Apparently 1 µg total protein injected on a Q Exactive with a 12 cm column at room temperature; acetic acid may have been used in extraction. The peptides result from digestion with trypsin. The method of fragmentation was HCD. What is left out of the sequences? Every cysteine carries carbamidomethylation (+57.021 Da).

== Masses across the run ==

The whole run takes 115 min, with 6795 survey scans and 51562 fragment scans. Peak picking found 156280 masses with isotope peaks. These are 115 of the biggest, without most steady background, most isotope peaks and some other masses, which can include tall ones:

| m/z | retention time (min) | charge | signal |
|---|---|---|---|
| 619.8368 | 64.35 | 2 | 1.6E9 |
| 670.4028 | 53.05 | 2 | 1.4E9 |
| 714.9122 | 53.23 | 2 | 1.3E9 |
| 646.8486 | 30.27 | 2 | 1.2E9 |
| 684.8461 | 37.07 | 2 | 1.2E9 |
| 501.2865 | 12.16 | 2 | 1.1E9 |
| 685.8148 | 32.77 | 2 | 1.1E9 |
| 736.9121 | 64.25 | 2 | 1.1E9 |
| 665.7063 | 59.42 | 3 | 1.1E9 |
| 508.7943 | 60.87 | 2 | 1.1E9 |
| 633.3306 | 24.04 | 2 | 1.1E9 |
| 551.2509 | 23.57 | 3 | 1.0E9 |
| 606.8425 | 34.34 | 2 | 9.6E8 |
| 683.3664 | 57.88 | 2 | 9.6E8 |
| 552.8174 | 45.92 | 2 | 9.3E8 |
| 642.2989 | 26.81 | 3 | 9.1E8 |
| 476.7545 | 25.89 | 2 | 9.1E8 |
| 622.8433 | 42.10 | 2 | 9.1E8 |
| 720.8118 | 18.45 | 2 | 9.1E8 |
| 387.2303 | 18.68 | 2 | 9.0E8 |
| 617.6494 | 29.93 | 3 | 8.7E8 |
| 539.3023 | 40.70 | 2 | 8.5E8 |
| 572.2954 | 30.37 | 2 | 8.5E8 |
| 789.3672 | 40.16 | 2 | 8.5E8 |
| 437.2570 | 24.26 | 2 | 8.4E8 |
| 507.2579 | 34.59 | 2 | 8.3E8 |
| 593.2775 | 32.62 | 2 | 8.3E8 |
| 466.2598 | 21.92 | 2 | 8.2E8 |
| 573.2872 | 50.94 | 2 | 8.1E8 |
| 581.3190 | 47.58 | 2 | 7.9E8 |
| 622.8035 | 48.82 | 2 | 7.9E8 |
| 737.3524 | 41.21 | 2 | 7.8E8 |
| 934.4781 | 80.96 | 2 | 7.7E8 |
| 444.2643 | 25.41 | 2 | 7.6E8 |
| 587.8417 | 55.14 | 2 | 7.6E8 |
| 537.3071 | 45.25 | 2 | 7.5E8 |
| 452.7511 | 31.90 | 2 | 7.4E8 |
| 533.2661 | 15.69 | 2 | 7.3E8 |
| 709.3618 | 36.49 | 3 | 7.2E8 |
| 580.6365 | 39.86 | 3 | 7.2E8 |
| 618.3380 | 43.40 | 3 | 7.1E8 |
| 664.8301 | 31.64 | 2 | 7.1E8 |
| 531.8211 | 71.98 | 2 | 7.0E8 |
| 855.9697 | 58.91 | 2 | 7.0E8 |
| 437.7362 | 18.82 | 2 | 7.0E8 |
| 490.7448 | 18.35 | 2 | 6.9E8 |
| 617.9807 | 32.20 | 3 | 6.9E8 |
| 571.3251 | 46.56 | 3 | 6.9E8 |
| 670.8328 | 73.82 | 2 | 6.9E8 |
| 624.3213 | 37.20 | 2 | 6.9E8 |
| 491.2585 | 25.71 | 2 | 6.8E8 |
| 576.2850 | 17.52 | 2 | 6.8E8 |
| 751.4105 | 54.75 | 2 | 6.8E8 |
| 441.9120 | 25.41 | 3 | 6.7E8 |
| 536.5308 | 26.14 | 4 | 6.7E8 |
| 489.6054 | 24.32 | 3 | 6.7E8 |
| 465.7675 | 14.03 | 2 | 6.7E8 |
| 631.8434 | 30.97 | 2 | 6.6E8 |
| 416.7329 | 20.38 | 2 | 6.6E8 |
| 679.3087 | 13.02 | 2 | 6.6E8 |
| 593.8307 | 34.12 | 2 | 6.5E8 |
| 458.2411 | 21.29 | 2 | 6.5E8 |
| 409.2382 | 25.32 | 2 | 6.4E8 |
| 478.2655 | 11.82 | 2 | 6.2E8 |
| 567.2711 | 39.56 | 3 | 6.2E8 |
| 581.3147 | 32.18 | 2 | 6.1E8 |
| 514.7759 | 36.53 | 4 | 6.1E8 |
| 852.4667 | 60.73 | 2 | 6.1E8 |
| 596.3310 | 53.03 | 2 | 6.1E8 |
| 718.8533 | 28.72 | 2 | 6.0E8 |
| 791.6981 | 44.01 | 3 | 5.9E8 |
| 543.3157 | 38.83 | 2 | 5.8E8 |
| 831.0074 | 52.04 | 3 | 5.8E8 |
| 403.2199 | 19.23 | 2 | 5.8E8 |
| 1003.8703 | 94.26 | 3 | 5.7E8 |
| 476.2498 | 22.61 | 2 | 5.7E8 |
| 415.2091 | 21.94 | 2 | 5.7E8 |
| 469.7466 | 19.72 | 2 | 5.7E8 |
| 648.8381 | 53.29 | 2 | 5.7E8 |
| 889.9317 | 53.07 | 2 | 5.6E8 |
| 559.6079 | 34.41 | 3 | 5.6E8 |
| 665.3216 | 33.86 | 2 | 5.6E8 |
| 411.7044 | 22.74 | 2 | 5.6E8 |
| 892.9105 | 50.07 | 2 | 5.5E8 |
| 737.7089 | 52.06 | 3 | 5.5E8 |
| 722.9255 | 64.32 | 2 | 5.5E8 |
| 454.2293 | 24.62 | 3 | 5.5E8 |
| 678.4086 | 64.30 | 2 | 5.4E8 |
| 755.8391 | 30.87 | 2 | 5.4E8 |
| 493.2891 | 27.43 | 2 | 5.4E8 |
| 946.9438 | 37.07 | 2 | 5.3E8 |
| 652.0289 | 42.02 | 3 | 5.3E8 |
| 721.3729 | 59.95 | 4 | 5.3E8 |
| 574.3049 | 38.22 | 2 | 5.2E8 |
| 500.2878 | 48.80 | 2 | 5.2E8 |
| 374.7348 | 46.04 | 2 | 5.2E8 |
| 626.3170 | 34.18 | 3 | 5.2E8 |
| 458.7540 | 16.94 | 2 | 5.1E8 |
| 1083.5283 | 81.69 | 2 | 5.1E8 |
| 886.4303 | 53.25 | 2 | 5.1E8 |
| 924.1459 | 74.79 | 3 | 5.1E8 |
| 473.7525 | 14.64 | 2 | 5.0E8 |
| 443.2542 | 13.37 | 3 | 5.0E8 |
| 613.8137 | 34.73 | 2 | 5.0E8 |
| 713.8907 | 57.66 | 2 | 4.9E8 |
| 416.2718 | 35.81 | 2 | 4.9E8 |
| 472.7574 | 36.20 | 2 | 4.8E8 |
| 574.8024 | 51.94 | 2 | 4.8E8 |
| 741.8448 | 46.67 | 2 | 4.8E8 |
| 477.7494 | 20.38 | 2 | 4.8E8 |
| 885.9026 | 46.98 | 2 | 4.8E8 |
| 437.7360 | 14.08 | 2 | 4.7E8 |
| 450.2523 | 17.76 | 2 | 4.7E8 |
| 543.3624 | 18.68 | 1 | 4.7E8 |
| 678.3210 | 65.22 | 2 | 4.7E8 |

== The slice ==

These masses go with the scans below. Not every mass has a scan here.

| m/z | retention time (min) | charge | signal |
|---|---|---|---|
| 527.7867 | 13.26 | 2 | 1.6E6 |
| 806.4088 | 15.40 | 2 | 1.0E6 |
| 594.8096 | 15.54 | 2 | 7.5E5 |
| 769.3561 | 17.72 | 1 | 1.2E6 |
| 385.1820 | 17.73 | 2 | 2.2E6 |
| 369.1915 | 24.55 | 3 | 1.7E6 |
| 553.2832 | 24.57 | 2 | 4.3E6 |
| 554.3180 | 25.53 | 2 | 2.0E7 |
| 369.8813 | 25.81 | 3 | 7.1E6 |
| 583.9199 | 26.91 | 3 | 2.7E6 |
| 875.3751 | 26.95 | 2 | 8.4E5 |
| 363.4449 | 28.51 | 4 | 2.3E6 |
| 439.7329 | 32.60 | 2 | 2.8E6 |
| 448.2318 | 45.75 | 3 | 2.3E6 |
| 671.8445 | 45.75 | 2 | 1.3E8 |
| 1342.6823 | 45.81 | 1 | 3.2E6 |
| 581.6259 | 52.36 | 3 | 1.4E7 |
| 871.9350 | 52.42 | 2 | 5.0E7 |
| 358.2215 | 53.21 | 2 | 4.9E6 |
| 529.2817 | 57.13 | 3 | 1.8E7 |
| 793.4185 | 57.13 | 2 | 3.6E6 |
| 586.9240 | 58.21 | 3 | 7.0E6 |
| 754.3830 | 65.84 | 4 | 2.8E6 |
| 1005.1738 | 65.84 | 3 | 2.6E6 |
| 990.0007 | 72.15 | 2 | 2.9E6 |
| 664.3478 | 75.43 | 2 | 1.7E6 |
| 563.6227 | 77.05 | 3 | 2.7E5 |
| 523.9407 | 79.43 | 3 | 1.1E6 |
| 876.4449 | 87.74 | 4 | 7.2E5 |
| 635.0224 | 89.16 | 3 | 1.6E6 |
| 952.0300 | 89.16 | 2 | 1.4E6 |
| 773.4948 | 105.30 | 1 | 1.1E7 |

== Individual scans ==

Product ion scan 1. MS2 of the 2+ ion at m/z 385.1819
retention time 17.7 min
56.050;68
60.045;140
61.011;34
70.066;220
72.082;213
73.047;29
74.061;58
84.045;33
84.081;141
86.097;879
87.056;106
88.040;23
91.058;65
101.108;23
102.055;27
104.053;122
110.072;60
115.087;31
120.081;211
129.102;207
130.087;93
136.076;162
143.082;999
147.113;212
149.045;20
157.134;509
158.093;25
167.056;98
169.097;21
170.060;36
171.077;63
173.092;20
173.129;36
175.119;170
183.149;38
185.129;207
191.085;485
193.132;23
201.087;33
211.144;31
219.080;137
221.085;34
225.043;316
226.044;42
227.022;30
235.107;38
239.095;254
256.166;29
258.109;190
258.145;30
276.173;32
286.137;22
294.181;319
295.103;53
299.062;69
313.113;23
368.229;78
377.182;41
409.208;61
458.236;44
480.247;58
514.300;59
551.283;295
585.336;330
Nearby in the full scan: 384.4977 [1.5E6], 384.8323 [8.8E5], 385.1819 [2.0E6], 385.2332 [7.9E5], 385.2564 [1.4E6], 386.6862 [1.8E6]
Marked peaks: 147.11: y1; 294.18: y2; 409.21: y3; 480.25: y4; 551.28: y5; 219.08: b2; 129.10: y1-H2O; 130.09: y1-NH3; 276.17: y2-H2O; 60.05: a1; 191.09: a2; 258.11: int(AAD); 84.08: Imm-K-NH3; 88.04: Imm-D; 101.11: Imm-K; 104.05: Imm-M; 120.08: Imm-F
Potential peptides: {"SMAADFK": "99%"}

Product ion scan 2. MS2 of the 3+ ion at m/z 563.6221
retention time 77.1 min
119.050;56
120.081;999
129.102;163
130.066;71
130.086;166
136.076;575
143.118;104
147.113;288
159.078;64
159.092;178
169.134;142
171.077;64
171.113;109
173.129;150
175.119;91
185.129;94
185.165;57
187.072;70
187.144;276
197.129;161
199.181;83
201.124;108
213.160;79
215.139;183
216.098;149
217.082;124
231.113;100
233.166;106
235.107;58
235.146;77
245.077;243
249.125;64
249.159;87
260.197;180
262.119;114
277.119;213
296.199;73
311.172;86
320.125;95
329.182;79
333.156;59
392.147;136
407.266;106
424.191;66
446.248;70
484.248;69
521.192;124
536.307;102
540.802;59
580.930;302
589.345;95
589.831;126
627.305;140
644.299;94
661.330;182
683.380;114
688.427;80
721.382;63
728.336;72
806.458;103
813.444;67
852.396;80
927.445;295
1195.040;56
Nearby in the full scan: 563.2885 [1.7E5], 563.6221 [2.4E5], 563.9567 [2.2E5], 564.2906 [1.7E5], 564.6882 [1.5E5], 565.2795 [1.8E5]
Marked peaks: 147.11: y1; 260.20: y2; 407.27: y3; 536.31: y4; 683.38: y5; 927.45: y7; 216.10: b2; 329.18: b3; 661.33: b6; 129.10: y1-H2O; 130.09: y1-NH3; 311.17: b3-H2O; 644.30: b6-NH3; 333.16: int(FNA); 392.15: int(DEF); 521.19: int(DEFE); 120.08: Imm-F
Potential peptides: {"NTLFNAVDEFEFIK isolated at M+2": "99%"}

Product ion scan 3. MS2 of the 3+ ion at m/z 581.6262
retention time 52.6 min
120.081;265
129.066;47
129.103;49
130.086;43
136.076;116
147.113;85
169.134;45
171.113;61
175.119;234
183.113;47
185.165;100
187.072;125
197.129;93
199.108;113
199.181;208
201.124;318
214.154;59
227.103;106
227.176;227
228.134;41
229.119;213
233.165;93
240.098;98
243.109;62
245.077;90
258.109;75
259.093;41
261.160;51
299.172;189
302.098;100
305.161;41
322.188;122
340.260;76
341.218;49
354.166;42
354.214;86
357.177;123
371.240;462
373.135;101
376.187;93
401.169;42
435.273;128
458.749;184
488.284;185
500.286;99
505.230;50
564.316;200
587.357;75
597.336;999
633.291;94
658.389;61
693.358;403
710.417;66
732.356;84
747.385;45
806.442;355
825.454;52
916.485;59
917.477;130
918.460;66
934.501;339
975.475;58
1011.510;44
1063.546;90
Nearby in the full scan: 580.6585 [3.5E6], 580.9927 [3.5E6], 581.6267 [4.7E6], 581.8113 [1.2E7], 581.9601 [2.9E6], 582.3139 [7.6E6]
Marked peaks: 175.12: y1; 371.24: y3; 500.29: y4; 597.34: y5; 299.17: y5^2+; 710.42: y6; 825.45: y7; 1011.51: y9; 261.16: b2; 376.19: b3; 505.23: b4; 633.29: b5; 732.36: b6; 354.21: y3-NH3; 233.17: a2; 302.10: int(GED); 357.18: int(EQV); 373.14: int(DEQ); 401.17: int(VGED); 120.08: Imm-F
Potential peptides: {"FLDEQVGEDLPEPVR": "99%"}

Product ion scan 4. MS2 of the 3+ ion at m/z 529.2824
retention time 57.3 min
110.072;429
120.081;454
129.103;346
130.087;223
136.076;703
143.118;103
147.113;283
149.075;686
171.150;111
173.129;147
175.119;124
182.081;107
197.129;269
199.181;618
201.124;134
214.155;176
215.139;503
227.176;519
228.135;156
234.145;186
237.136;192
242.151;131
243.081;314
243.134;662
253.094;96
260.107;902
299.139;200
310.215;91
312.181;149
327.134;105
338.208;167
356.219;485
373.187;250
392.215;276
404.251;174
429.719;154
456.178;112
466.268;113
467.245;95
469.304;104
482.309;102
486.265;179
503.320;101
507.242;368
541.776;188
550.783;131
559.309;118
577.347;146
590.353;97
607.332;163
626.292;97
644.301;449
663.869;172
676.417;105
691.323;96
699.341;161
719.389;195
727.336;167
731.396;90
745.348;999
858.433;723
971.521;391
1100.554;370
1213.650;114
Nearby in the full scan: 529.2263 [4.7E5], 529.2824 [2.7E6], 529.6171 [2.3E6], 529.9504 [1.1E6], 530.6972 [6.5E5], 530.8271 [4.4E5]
Marked peaks: 147.11: y1; 234.15: y2; 392.22: y4; 507.24: y5; 644.30: y6; 745.35: y7; 858.43: y8; 429.72: y8^2+; 971.52: y9; 1100.55: y10; 550.78: y10^2+; 1213.65: y11; 607.33: y11^2+; 663.87: y12^2+; 260.11: b2; 373.19: b3; 129.10: y1-H2O; 130.09: y1-NH3; 626.29: y6-H2O; 727.34: y7-H2O; 541.78: y10-H2O^2+; 719.39: y13-NH3^2+; 243.08: b2-NH3; 197.13: int(IT-H2O); 199.18: int(LL-CO); 214.16: int(QL-CO); 215.14: int(IT); 227.18: int(LL); 242.15: int(QL); 243.13: int(LE); 253.09: int(HD); 338.21: int(LLE-H2O); 356.22: int(LLE); 469.30: int(LLEI); 110.07: Imm-H
Potential peptides: {"MQLLEIITHDGTSK": "99%"}

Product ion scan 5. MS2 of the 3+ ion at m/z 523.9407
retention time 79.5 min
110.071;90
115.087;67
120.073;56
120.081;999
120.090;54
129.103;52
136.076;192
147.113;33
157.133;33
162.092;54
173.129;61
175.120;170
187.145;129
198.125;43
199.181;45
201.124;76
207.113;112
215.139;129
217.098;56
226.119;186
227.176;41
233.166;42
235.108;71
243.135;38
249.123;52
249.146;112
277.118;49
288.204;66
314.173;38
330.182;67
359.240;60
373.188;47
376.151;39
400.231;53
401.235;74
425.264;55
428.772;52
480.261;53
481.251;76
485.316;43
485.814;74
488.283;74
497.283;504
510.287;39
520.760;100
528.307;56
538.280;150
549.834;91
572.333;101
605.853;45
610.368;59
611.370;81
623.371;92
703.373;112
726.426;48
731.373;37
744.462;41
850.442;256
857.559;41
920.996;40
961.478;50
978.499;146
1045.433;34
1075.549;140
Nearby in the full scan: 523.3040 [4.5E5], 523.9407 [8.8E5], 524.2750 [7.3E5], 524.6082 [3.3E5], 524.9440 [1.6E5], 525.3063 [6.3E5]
Marked peaks: 175.12: y1; 288.20: y2; 425.26: y3; 572.33: y4; 703.37: y5; 850.44: y6; 978.50: y7; 1075.55: y8; 538.28: y8^2+; 235.11: b2; 961.48: y7-NH3; 217.10: b2-H2O; 330.18: b3-H2O; 207.11: a2; 173.13: int(SL-CO); 198.13: int(PQ-CO); 201.12: int(SL); 226.12: int(PQ); 373.19: int(FPQ); 110.07: Imm-H; 120.08: Imm-F
Potential peptides: {"FSLFPQFMFHLR": "99%"}

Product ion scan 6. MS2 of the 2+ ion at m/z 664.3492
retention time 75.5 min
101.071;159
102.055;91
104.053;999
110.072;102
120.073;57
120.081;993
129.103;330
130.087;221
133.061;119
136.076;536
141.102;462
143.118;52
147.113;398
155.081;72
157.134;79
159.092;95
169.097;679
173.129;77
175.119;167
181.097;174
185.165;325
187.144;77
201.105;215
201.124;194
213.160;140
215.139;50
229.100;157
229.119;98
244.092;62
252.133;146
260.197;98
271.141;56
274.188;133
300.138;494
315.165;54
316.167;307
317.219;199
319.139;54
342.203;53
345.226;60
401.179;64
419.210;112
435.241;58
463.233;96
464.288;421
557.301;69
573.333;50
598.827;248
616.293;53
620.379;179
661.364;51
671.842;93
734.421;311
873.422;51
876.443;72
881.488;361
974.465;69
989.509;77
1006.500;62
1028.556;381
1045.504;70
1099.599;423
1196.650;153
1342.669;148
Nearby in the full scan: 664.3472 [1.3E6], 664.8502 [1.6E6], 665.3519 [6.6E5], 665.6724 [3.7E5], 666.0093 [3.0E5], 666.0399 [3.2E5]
Marked peaks: 147.11: y1; 260.20: y2; 317.22: y3; 464.29: y4; 620.38: y6; 734.42: y7; 881.49: y8; 1028.56: y9; 1099.60: y10; 1196.65: y11; 598.83: y11^2+; 229.10: b2; 300.14: b3; 129.10: y1-H2O; 130.09: y1-NH3; 201.11: a2; 141.10: int(PA-CO); 169.10: int(PA); 271.14: int(NGV); 316.17: int(PAF); 319.14: int(FNG); 463.23: int(PAFF); 104.05: Imm-M; 120.08: Imm-F
Potential peptides: {"MPAFFNGVFGLK": "99%"}

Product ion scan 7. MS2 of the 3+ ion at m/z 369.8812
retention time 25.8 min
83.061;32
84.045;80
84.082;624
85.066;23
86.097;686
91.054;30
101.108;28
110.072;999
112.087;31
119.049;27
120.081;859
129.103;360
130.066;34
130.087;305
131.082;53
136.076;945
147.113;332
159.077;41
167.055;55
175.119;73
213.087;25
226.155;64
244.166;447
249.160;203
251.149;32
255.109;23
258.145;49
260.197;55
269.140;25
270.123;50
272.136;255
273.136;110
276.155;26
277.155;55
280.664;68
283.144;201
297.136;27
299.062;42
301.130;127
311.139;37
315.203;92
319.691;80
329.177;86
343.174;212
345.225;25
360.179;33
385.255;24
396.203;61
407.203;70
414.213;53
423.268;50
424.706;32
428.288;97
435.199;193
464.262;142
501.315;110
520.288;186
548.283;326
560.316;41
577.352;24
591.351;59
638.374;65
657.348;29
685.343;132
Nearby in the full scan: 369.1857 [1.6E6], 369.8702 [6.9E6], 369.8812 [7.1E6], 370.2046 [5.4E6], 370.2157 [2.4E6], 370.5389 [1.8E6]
Marked peaks: 175.12: y1; 345.23: y3; 501.32: y5; 638.37: y6; 319.69: y6^2+; 159.08: b2; 131.08: a2; 86.10: Imm-L/I; 110.07: Imm-H; 112.09: Imm-R-NH3
Potential peptides: {"TGPTLHGVIGR": "99%"}
Probable second peptide in the scan: RDYLHYIK (3+), giving 147.11: y1; 260.20: y2; 272.14: b2; 435.20: b3; 548.28: b4; 560.32: y4; 685.34: b5

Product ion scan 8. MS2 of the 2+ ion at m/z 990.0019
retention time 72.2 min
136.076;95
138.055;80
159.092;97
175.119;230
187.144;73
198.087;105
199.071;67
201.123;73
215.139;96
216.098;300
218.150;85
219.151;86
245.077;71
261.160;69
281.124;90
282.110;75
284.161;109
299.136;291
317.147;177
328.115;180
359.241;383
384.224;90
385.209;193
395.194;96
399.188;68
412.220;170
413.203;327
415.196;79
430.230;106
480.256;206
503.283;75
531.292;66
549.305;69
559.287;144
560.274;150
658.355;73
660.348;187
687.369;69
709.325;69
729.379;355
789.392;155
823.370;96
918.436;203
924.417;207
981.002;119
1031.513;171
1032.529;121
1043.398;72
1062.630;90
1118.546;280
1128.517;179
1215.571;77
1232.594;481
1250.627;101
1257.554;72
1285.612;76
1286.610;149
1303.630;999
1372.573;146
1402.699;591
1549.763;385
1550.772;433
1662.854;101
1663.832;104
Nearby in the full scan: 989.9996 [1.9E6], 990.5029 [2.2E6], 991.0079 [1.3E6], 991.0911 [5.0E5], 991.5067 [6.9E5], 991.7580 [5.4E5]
Marked peaks: 175.12: y1; 359.24: y3; 660.35: y5; 789.39: y6; 918.44: y7; 1031.51: y8; 1118.55: y9; 1232.59: y10; 1303.63: y11; 1402.70: y12; 1549.76: y13; 1662.85: y14; 216.10: b2; 317.15: b3; 430.23: b4; 1215.57: y10-NH3; 1285.61: y11-H2O; 1286.61: y11-NH3; 198.09: b2-H2O; 199.07: b2-NH3; 299.14: b3-H2O; 412.22: b4-H2O; 413.20: b4-NH3; 559.29: b5-H2O; 560.27: b5-NH3; 658.36: b6-H2O; 981.00: prec-H2O^2+; 187.14: int(TL-CO); 201.12: int(SI); 215.14: int(TL); 261.16: int(LF); 159.09: Imm-W; 1550.77: y13 13C
Potential peptides: {"QSTLFVANSIEEWDAIR": "99%"}

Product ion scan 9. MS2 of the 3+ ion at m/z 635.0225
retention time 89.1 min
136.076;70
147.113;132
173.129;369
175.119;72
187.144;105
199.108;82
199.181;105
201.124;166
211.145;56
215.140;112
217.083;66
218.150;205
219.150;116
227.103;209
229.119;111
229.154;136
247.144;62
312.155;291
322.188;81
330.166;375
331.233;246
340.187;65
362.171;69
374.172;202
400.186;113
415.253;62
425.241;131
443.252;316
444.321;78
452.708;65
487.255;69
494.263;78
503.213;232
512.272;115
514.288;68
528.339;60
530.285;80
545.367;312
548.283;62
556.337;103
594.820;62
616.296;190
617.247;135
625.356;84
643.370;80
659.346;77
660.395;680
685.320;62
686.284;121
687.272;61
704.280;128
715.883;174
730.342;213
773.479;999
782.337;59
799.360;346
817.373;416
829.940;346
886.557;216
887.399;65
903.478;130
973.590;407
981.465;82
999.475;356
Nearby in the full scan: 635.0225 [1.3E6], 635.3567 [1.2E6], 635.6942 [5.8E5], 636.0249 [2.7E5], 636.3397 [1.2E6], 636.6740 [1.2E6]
Marked peaks: 147.11: y1; 218.15: y2; 331.23: y3; 444.32: y4; 545.37: y5; 660.40: y6; 773.48: y7; 886.56: y8; 973.59: y9; 211.15: b2; 340.19: b3; 487.26: b4; 616.30: b5; 730.34: b6; 817.37: b7; 201.12: y2-NH3; 528.34: y5-NH3; 643.37: y6-NH3; 322.19: y6-NH3^2+; 799.36: b7-H2O; 999.48: b9-H2O; 187.14: int(TL-CO); 199.11: int(PE-CO); 215.14: int(TL); 217.08: int(DT); 227.10: int(PE); 229.12: int(ID); 312.16: int(IDT-H2O); 330.17: int(IDT); 374.17: int(PEF); 443.25: int(IIDT); 503.21: int(PEFE)
Potential peptides: {"IPEFENSLSIIDTLIAK": "99%"}

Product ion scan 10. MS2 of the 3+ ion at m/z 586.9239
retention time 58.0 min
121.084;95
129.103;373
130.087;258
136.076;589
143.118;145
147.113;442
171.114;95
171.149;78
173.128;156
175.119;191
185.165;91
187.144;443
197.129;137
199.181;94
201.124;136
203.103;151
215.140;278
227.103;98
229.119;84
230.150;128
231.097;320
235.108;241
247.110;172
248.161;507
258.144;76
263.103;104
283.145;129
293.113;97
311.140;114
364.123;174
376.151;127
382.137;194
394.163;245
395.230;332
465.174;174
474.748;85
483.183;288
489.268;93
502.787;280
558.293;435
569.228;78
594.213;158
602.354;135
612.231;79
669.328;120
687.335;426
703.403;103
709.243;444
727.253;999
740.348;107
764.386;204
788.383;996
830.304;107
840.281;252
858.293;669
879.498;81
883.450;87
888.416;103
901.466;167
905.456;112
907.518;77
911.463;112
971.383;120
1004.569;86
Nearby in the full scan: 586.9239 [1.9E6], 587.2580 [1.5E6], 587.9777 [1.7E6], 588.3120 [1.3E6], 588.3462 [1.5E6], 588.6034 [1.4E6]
Marked peaks: 147.11: y1; 248.16: y2; 395.23: y3; 558.29: y4; 687.34: y5; 788.38: y6; 901.47: y7; 382.14: b3; 483.18: b4; 612.23: b5; 727.25: b6; 858.29: b7; 971.38: b8; 129.10: y1-H2O; 130.09: y1-NH3; 230.15: y2-H2O; 669.33: y5-H2O; 883.45: y7-H2O; 465.17: b4-H2O; 594.21: b5-H2O; 709.24: b6-H2O; 840.28: b7-H2O; 830.30: a7; 187.14: int(LT-CO); 197.13: int(LT-H2O); 203.10: int(TE-CO); 215.14: int(LT); 231.10: int(TE); 283.15: int(YF-CO); 293.11: int(EY); 311.14: int(YF); 376.15: int(TEY-H2O); 394.16: int(TEY); 136.08: Imm-Y
Potential peptides: {"EDHTEDMLTEYFTK": "99%"}

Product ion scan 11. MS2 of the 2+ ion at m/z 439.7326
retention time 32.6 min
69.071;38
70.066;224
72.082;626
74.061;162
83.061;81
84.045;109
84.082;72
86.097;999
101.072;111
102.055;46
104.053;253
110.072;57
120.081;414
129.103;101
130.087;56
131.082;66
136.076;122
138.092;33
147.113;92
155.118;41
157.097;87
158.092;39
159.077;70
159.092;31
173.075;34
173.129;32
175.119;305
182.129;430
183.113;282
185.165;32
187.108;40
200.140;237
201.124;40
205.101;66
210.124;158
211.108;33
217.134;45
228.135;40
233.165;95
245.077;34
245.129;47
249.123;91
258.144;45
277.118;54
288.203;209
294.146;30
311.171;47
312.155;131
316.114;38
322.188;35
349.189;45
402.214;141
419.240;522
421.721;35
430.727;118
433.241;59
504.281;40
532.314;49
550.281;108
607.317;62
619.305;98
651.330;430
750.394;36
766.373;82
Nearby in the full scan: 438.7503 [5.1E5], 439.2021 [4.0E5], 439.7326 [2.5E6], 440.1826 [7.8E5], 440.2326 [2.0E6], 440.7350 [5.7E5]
Marked peaks: 175.12: y1; 322.19: y2; 419.24: y3; 550.28: y4; 651.33: y5; 750.39: y6; 228.14: b2; 158.09: y1-NH3; 402.21: y3-NH3; 210.12: b2-H2O; 211.11: b2-NH3; 311.17: b3-H2O; 312.16: b3-NH3; 101.07: a1; 200.14: a2; 430.73: prec-H2O^2+; 173.13: int(VT-CO); 183.11: int(VT-H2O); 201.12: int(VT); 217.13: int(PF-CO); 245.13: int(PF); 70.07: Imm-P; 72.08: Imm-V; 74.06: Imm-T; 84.05: Imm-Q-NH3; 104.05: Imm-M; 120.08: Imm-F
Potential peptides: {"QVTMPFR": "99%"}

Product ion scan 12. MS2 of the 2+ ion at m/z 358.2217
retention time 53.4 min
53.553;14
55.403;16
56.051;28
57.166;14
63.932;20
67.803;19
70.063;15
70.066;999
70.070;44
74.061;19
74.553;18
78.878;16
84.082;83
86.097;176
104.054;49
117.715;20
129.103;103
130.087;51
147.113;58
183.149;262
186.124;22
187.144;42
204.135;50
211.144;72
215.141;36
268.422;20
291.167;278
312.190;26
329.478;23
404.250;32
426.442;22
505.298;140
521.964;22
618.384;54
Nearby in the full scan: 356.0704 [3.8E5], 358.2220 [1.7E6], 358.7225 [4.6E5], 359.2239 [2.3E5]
Marked peaks: 147.11: y1; 204.14: y2; 291.17: y3; 404.25: y4; 505.30: y5; 618.38: y6; 211.14: b2; 312.19: b3; 129.10: y1-H2O; 130.09: y1-NH3; 186.12: y2-H2O; 183.15: a2; 187.14: int(LT-CO); 215.14: int(LT); 70.07: Imm-P; 74.06: Imm-T; 84.08: Imm-K-NH3; 86.10: Imm-L/I
Potential peptides: {"PLTISGK": "99%"}

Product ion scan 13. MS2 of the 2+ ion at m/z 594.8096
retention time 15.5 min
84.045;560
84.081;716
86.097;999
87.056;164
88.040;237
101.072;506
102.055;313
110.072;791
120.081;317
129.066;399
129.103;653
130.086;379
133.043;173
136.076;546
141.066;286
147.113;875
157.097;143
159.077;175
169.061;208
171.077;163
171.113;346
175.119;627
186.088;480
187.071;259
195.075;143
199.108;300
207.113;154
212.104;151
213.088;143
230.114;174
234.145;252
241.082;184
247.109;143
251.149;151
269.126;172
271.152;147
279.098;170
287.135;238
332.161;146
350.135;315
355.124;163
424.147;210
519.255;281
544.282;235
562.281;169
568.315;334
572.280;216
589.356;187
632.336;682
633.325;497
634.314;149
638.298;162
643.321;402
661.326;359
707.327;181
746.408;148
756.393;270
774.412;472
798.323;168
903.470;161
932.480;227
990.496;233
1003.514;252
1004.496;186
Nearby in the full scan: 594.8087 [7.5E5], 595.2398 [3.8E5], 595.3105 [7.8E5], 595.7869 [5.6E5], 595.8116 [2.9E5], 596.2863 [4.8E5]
Marked peaks: 147.11: y1; 234.15: y2; 572.28: y5; 643.32: y6; 903.47: y8; 990.50: y9; 544.28: y10^2+; 199.11: b2; 129.10: y1-H2O; 130.09: y1-NH3; 171.11: a2; 332.16: int(PSF); 84.08: Imm-K-NH3; 86.10: Imm-L/I; 87.06: Imm-N; 110.07: Imm-H; 120.08: Imm-F
Potential peptides: {"TPSFIASHNSK": "90%"}

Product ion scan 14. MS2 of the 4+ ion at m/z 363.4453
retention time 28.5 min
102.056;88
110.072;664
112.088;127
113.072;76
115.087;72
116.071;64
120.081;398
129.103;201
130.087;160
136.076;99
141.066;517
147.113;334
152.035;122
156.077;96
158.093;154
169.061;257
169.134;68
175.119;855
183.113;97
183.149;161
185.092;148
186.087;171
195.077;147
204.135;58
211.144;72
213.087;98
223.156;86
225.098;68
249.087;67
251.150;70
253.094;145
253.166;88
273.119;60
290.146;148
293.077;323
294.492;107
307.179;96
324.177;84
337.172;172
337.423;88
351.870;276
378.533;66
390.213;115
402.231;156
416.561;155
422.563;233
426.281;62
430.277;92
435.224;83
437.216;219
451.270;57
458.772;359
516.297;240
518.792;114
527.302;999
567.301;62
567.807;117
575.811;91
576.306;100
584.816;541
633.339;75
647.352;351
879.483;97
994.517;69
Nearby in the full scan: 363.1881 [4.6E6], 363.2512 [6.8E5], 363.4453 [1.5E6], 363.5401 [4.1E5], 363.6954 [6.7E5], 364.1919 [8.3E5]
Marked peaks: 175.12: y1; 290.15: y2; 437.22: y3; 647.35: y5; 324.18: y5^2+; 402.23: y6^2+; 458.77: y7^2+; 527.30: y8^2+; 351.87: y8^3+; 584.82: y9^2+; 390.21: y9^3+; 633.34: y10^2+; 422.56: y10^3+; 186.09: b2; 273.12: y2-NH3; 518.79: y8-NH3^2+; 575.81: y9-H2O^2+; 576.31: y9-NH3^2+; 169.06: b2-NH3; 158.09: a2; 183.15: int(PI-CO); 185.09: int(PD-CO); 211.14: int(PI); 213.09: int(PD); 223.16: int(HL-CO); 225.10: int(DH-CO); 251.15: int(HL); 253.09: int(DH); 110.07: Imm-H; 112.09: Imm-R-NH3; 120.08: Imm-F
Potential peptides: {"ANPDHLRPIFDR": "99%"}

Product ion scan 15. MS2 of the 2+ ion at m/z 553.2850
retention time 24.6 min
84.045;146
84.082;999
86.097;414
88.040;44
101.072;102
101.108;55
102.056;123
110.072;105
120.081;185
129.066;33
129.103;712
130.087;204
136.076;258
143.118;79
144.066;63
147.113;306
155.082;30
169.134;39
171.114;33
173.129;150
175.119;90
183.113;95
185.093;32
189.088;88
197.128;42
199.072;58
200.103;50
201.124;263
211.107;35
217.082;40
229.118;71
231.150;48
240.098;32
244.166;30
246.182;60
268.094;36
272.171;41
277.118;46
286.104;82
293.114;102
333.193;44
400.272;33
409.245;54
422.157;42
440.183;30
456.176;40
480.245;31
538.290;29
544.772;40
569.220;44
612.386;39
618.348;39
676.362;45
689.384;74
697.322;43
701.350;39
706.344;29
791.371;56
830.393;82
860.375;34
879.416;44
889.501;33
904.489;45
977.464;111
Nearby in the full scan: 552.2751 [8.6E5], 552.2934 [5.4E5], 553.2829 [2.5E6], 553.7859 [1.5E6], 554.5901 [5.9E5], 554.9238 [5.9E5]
Marked peaks: 147.11: y1; 246.18: y2; 409.25: y3; 538.29: y4; 701.35: y5; 830.39: y6; 977.46: y7; 697.32: b5; 860.38: b6; 129.10: y1-H2O; 130.09: y1-NH3; 101.11: a1; 544.77: prec-NH3^2+; 422.16: int(EYE); 440.18: int(FEY); 456.18: int(YEY); 84.05: Imm-E-H2O; 84.08: Imm-K-NH3; 102.06: Imm-E; 120.08: Imm-F; 136.08: Imm-Y
Potential peptides: {"KFEYEYVK": "99%"}

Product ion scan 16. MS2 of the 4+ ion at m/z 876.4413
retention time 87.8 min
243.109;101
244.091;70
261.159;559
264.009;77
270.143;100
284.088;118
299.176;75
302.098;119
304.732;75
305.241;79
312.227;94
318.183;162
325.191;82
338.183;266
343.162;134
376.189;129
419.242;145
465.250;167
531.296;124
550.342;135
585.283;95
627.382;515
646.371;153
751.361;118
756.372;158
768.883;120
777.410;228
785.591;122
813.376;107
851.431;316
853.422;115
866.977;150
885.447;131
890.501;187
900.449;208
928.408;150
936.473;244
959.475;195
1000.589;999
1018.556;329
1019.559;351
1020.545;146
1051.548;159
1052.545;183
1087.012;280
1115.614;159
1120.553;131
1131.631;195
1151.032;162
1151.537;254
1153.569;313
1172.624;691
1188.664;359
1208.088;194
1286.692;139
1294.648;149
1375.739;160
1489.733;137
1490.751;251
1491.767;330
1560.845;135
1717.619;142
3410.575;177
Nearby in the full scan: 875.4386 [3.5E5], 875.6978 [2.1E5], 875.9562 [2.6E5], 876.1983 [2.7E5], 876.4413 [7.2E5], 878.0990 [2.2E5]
Marked peaks: 531.30: y4; 959.48: y8; 1153.57: y10; 900.45: y16^2+; 1151.03: y21^2+; 1151.54: y21^2+ 13C
Potential peptides: {"ATGATLTVSLATLEGDEAFDASLLGHADEIVQER isolated at M+2": "60%"}

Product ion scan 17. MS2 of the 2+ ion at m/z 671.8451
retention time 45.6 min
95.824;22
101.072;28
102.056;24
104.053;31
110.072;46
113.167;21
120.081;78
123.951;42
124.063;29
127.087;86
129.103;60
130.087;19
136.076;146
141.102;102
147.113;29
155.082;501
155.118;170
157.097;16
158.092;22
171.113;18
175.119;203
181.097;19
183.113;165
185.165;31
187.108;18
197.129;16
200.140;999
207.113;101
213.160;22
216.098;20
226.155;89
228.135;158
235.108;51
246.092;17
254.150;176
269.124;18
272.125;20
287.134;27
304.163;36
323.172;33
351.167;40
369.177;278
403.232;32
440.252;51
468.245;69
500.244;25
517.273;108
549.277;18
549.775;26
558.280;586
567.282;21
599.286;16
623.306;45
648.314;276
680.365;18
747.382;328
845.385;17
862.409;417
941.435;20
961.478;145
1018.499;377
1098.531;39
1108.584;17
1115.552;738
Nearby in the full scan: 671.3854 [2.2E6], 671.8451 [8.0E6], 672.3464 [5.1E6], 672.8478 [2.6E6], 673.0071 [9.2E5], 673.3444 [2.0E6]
Marked peaks: 175.12: y1; 304.16: y2; 403.23: y3; 517.27: y4; 648.31: y5; 747.38: y6; 862.41: y7; 961.48: y8; 1018.50: y9; 1115.55: y10; 558.28: y10^2+; 228.14: b2; 158.09: y1-NH3; 287.13: y2-NH3; 500.24: y4-NH3; 845.39: y7-NH3; 1098.53: y10-NH3; 549.28: y10-H2O^2+; 200.14: a2; 127.09: int(PG-CO); 129.10: int(GV-CO); 155.08: int(PG); 157.10: int(GV); 246.09: int(MN); 254.15: int(PGV); 272.13: int(GVD); 369.18: int(PGVD); 468.25: int(PGVDV); 599.29: int(PGVDVM); 102.06: Imm-E; 104.05: Imm-M
Potential peptides: {"NIPGVDVMNVER": "99%"}

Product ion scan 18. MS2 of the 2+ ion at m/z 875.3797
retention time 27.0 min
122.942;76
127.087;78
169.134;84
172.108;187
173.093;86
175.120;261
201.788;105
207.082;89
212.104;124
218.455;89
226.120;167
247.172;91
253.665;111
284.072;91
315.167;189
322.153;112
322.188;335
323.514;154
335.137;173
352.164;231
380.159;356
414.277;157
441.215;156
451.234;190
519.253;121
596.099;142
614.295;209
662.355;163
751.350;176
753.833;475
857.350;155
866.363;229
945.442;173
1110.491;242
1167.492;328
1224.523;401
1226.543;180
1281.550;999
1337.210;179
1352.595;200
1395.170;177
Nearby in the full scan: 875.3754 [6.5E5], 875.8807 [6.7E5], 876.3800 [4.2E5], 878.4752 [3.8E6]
Marked peaks: 175.12: y1; 322.19: y2; 451.23: y3; 614.30: y4; 751.35: y5; 1110.49: y10; 1167.49: y11; 1224.52: y12; 1281.55: y13; 1352.60: y14; 753.83: y16^2+; 380.16: b5-H2O; 866.36: prec-H2O^2+; 212.10: int(GGP); 226.12: int(PGA)
Potential peptides: {"EGGPGAGGGGGGGMHYEFR": "99%"}

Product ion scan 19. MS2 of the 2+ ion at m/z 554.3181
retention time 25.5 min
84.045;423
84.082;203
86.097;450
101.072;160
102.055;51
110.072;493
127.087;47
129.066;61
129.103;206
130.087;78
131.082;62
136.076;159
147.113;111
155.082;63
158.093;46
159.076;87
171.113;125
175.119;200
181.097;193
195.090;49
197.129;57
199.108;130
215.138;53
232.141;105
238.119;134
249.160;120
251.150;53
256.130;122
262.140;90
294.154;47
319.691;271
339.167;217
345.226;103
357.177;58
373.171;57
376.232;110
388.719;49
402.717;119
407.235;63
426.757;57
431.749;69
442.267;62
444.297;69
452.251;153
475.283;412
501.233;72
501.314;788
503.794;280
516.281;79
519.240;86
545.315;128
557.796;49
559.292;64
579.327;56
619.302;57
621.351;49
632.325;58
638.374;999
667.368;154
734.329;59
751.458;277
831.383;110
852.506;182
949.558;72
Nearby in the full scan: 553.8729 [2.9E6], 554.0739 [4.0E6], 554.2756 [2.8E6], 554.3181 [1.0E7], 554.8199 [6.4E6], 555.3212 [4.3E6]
The same neutral mass as scan 7, at another charge and at about the same time. Recurring here: scan 7's b2, y1, y3, y5, y6 and y6^2+.
Marked peaks: 175.12: y1; 232.14: y2; 345.23: y3; 444.30: y4; 501.31: y5; 638.37: y6; 319.69: y6^2+; 751.46: y7; 376.23: y7^2+; 852.51: y8; 426.76: y8^2+; 949.56: y9; 475.28: y9^2+; 503.79: y10^2+; 159.08: b2; 256.13: b3; 357.18: b4; 158.09: y1-NH3; 621.35: y6-NH3; 238.12: b3-H2O; 339.17: b4-H2O; 452.25: b5-H2O; 131.08: a2; 545.32: prec-H2O^2+; 127.09: int(GP-CO); 155.08: int(GP); 171.11: int(IG); 181.10: int(PT-H2O); 195.09: int(HG); 197.13: int(TL-H2O); 199.11: int(PT); 215.14: int(TL); 251.15: int(LH); 294.15: int(HGV); 86.10: Imm-L/I; 110.07: Imm-H
Potential peptides: {"TGPTLHGVIGR": "99%"}

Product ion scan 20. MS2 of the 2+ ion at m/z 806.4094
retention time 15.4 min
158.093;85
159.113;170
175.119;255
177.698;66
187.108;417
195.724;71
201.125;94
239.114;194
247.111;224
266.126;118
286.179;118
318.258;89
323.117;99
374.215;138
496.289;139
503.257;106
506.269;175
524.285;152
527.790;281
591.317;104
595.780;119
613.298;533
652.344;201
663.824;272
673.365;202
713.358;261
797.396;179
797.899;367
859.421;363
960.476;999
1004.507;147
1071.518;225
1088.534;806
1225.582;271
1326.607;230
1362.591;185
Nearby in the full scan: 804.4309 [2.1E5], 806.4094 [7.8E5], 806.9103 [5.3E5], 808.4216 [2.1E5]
Marked peaks: 175.12: y1; 374.22: y3; 503.26: y4; 673.37: y6; 859.42: y8; 960.48: y9; 1088.53: y10; 1225.58: y11; 613.30: y11^2+; 663.82: y12^2+; 713.36: y13^2+; 187.11: b2; 286.18: b3; 524.29: b5; 652.34: b6; 158.09: y1-NH3; 1071.52: y10-NH3; 506.27: b5-H2O; 159.11: a2; 496.29: a5; 797.40: prec-H2O^2+; 797.90: prec-NH3^2+; 201.13: int(VT); 239.11: int(TH); 266.13: int(HQ)
Potential peptides: {"SVVTHQTGEGIEQAR": "99%"}

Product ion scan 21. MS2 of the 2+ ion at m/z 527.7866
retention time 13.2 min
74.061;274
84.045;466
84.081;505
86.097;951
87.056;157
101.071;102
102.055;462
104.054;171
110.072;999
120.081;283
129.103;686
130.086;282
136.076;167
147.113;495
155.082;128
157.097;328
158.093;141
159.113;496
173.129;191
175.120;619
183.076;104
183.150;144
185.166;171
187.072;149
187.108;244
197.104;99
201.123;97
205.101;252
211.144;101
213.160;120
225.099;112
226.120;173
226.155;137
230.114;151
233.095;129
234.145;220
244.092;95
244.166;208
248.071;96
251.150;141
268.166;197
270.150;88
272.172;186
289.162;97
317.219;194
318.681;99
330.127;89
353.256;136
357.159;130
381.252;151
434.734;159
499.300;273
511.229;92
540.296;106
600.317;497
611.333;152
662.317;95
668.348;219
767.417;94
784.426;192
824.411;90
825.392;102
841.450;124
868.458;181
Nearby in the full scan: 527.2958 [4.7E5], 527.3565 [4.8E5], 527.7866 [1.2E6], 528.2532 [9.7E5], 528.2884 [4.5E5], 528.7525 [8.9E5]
Marked peaks: 175.12: y1; 289.16: y2; 668.35: y5; 767.42: y6; 868.46: y7; 434.73: y7^2+; 187.11: b2; 158.09: y1-NH3; 159.11: a2; 74.06: Imm-T; 84.05: Imm-E-H2O; 86.10: Imm-L/I; 87.06: Imm-N; 102.06: Imm-E; 110.07: Imm-H
Potential peptides: {"SVTVEHINR": "98%"}

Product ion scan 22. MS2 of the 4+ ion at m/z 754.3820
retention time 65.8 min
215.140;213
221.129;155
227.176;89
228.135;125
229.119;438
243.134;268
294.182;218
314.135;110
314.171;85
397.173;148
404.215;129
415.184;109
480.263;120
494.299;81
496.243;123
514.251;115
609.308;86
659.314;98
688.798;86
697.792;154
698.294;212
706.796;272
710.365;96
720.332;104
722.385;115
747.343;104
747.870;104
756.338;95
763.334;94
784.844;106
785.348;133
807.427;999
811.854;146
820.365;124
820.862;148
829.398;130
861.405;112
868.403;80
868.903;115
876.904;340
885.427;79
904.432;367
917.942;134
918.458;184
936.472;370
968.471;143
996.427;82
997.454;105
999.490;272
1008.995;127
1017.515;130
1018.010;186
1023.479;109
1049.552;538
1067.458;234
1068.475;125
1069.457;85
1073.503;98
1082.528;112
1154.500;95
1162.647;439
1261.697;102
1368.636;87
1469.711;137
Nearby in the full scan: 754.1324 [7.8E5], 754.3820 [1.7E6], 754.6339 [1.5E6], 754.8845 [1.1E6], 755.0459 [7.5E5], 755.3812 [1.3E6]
Marked peaks: 294.18: y2; 494.30: y4; 710.37: y6; 807.43: y7; 404.22: y7^2+; 936.47: y8; 1049.55: y9; 1162.65: y10; 1261.70: y11; 314.17: b3; 996.43: b10; 1067.46: b11; 1154.50: b12; 706.80: b15^2+; 763.33: b16^2+; 820.37: b17^2+; 876.90: b18^2+; 918.46: y8-H2O; 697.79: b15-H2O^2+; 698.29: b15-NH3^2+; 811.85: b17-NH3^2+; 868.40: b18-NH3^2+; 215.14: int(LE-CO); 227.18: int(II); 228.14: int(LN); 243.13: int(LE); 314.14: int(EPS); 415.18: int(PSET); 514.25: int(PSETV); 820.86: b17^2+ 13C; 868.90: b18-NH3^2+ 13C
Potential peptides: {"ALEAGMHGDNASGNSLNLVIIEPSETVFK isolated at M+1": "99%"}

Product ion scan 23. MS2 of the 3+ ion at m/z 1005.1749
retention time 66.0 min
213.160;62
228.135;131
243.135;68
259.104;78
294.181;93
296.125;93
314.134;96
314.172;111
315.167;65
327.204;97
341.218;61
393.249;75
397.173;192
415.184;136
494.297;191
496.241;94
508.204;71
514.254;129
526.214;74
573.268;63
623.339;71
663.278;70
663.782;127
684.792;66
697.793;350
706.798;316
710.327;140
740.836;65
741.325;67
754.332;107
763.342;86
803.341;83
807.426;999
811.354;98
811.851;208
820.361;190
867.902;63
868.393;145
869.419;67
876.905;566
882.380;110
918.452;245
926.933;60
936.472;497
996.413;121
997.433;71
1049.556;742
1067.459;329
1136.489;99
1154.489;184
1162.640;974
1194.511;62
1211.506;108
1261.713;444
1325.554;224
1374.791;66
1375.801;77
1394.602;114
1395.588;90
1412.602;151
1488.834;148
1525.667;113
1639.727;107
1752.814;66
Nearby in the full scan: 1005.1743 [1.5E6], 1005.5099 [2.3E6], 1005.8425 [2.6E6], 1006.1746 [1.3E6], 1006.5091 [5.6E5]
Marked peaks: 294.18: y2; 393.25: y3; 494.30: y4; 623.34: y5; 807.43: y7; 936.47: y8; 1049.56: y9; 1162.64: y10; 1261.71: y11; 1374.79: y12; 1488.83: y13; 314.17: b3; 573.27: b6; 710.33: b7; 882.38: b9; 996.41: b10; 1067.46: b11; 1154.49: b12; 1211.51: b13; 1325.55: b14; 663.28: b14^2+; 1412.60: b15; 706.80: b15^2+; 1525.67: b16; 763.34: b16^2+; 1639.73: b17; 820.36: b17^2+; 1752.81: b18; 876.91: b18^2+; 918.45: y8-H2O; 1136.49: b12-H2O; 697.79: b15-H2O^2+; 754.33: b16-H2O^2+; 811.35: b17-H2O^2+; 811.85: b17-NH3^2+; 867.90: b18-H2O^2+; 868.39: b18-NH3^2+; 213.16: int(LV); 228.14: int(LN); 243.14: int(LE); 259.10: int(SGN); 296.13: int(EPS-H2O); 314.13: int(EPS); 315.17: int(NSL); 327.20: int(NLV); 341.22: int(LNL); 415.18: int(PSET); 514.25: int(PSETV); 1375.80: y12 13C
Potential peptides: {"ALEAGMHGDNASGNSLNLVIIEPSETVFK": "99%"}

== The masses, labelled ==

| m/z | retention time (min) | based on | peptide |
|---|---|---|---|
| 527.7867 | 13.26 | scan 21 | SVTVEHINR |
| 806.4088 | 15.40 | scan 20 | SVVTHQTGEGIEQAR |
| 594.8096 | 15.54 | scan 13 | TPSFIASHNSK |
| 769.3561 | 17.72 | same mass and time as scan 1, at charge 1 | SMAADFK |
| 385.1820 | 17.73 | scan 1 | SMAADFK |
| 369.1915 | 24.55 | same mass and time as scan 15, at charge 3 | KFEYEYVK |
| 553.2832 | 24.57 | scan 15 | KFEYEYVK |
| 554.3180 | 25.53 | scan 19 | TGPTLHGVIGR |
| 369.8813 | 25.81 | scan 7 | TGPTLHGVIGR |
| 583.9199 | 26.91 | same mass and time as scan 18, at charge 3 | EGGPGAGGGGGGGMHYEFR |
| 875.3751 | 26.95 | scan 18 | EGGPGAGGGGGGGMHYEFR |
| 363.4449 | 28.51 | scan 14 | ANPDHLRPIFDR |
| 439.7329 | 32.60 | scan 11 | QVTMPFR |
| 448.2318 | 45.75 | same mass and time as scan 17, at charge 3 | NIPGVDVMNVER |
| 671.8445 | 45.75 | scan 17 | NIPGVDVMNVER |
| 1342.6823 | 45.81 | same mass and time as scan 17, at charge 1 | NIPGVDVMNVER |
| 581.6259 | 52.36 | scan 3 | FLDEQVGEDLPEPVR |
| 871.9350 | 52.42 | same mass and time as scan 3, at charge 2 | FLDEQVGEDLPEPVR |
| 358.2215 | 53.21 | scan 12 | PLTISGK |
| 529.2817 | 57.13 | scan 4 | MQLLEIITHDGTSK |
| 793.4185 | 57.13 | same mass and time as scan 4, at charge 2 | MQLLEIITHDGTSK |
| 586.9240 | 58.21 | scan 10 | EDHTEDMLTEYFTK |
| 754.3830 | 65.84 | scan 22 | ALEAGMHGDNASGNSLNLVIIEPSETVFK isolated at M+1 |
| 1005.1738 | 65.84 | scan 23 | ALEAGMHGDNASGNSLNLVIIEPSETVFK |
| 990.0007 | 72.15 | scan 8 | QSTLFVANSIEEWDAIR |
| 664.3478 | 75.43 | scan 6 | MPAFFNGVFGLK |
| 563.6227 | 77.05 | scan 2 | NTLFNAVDEFEFIK isolated at M+2 |
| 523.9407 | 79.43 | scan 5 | FSLFPQFMFHLR |
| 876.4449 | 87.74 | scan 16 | ATGATLTVSLATLEGDEAFDASLLGHADEIVQER isolated at M+2 (uncertain) |
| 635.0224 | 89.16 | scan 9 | IPEFENSLSIIDTLIAK |
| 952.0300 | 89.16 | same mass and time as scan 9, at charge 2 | IPEFENSLSIIDTLIAK |
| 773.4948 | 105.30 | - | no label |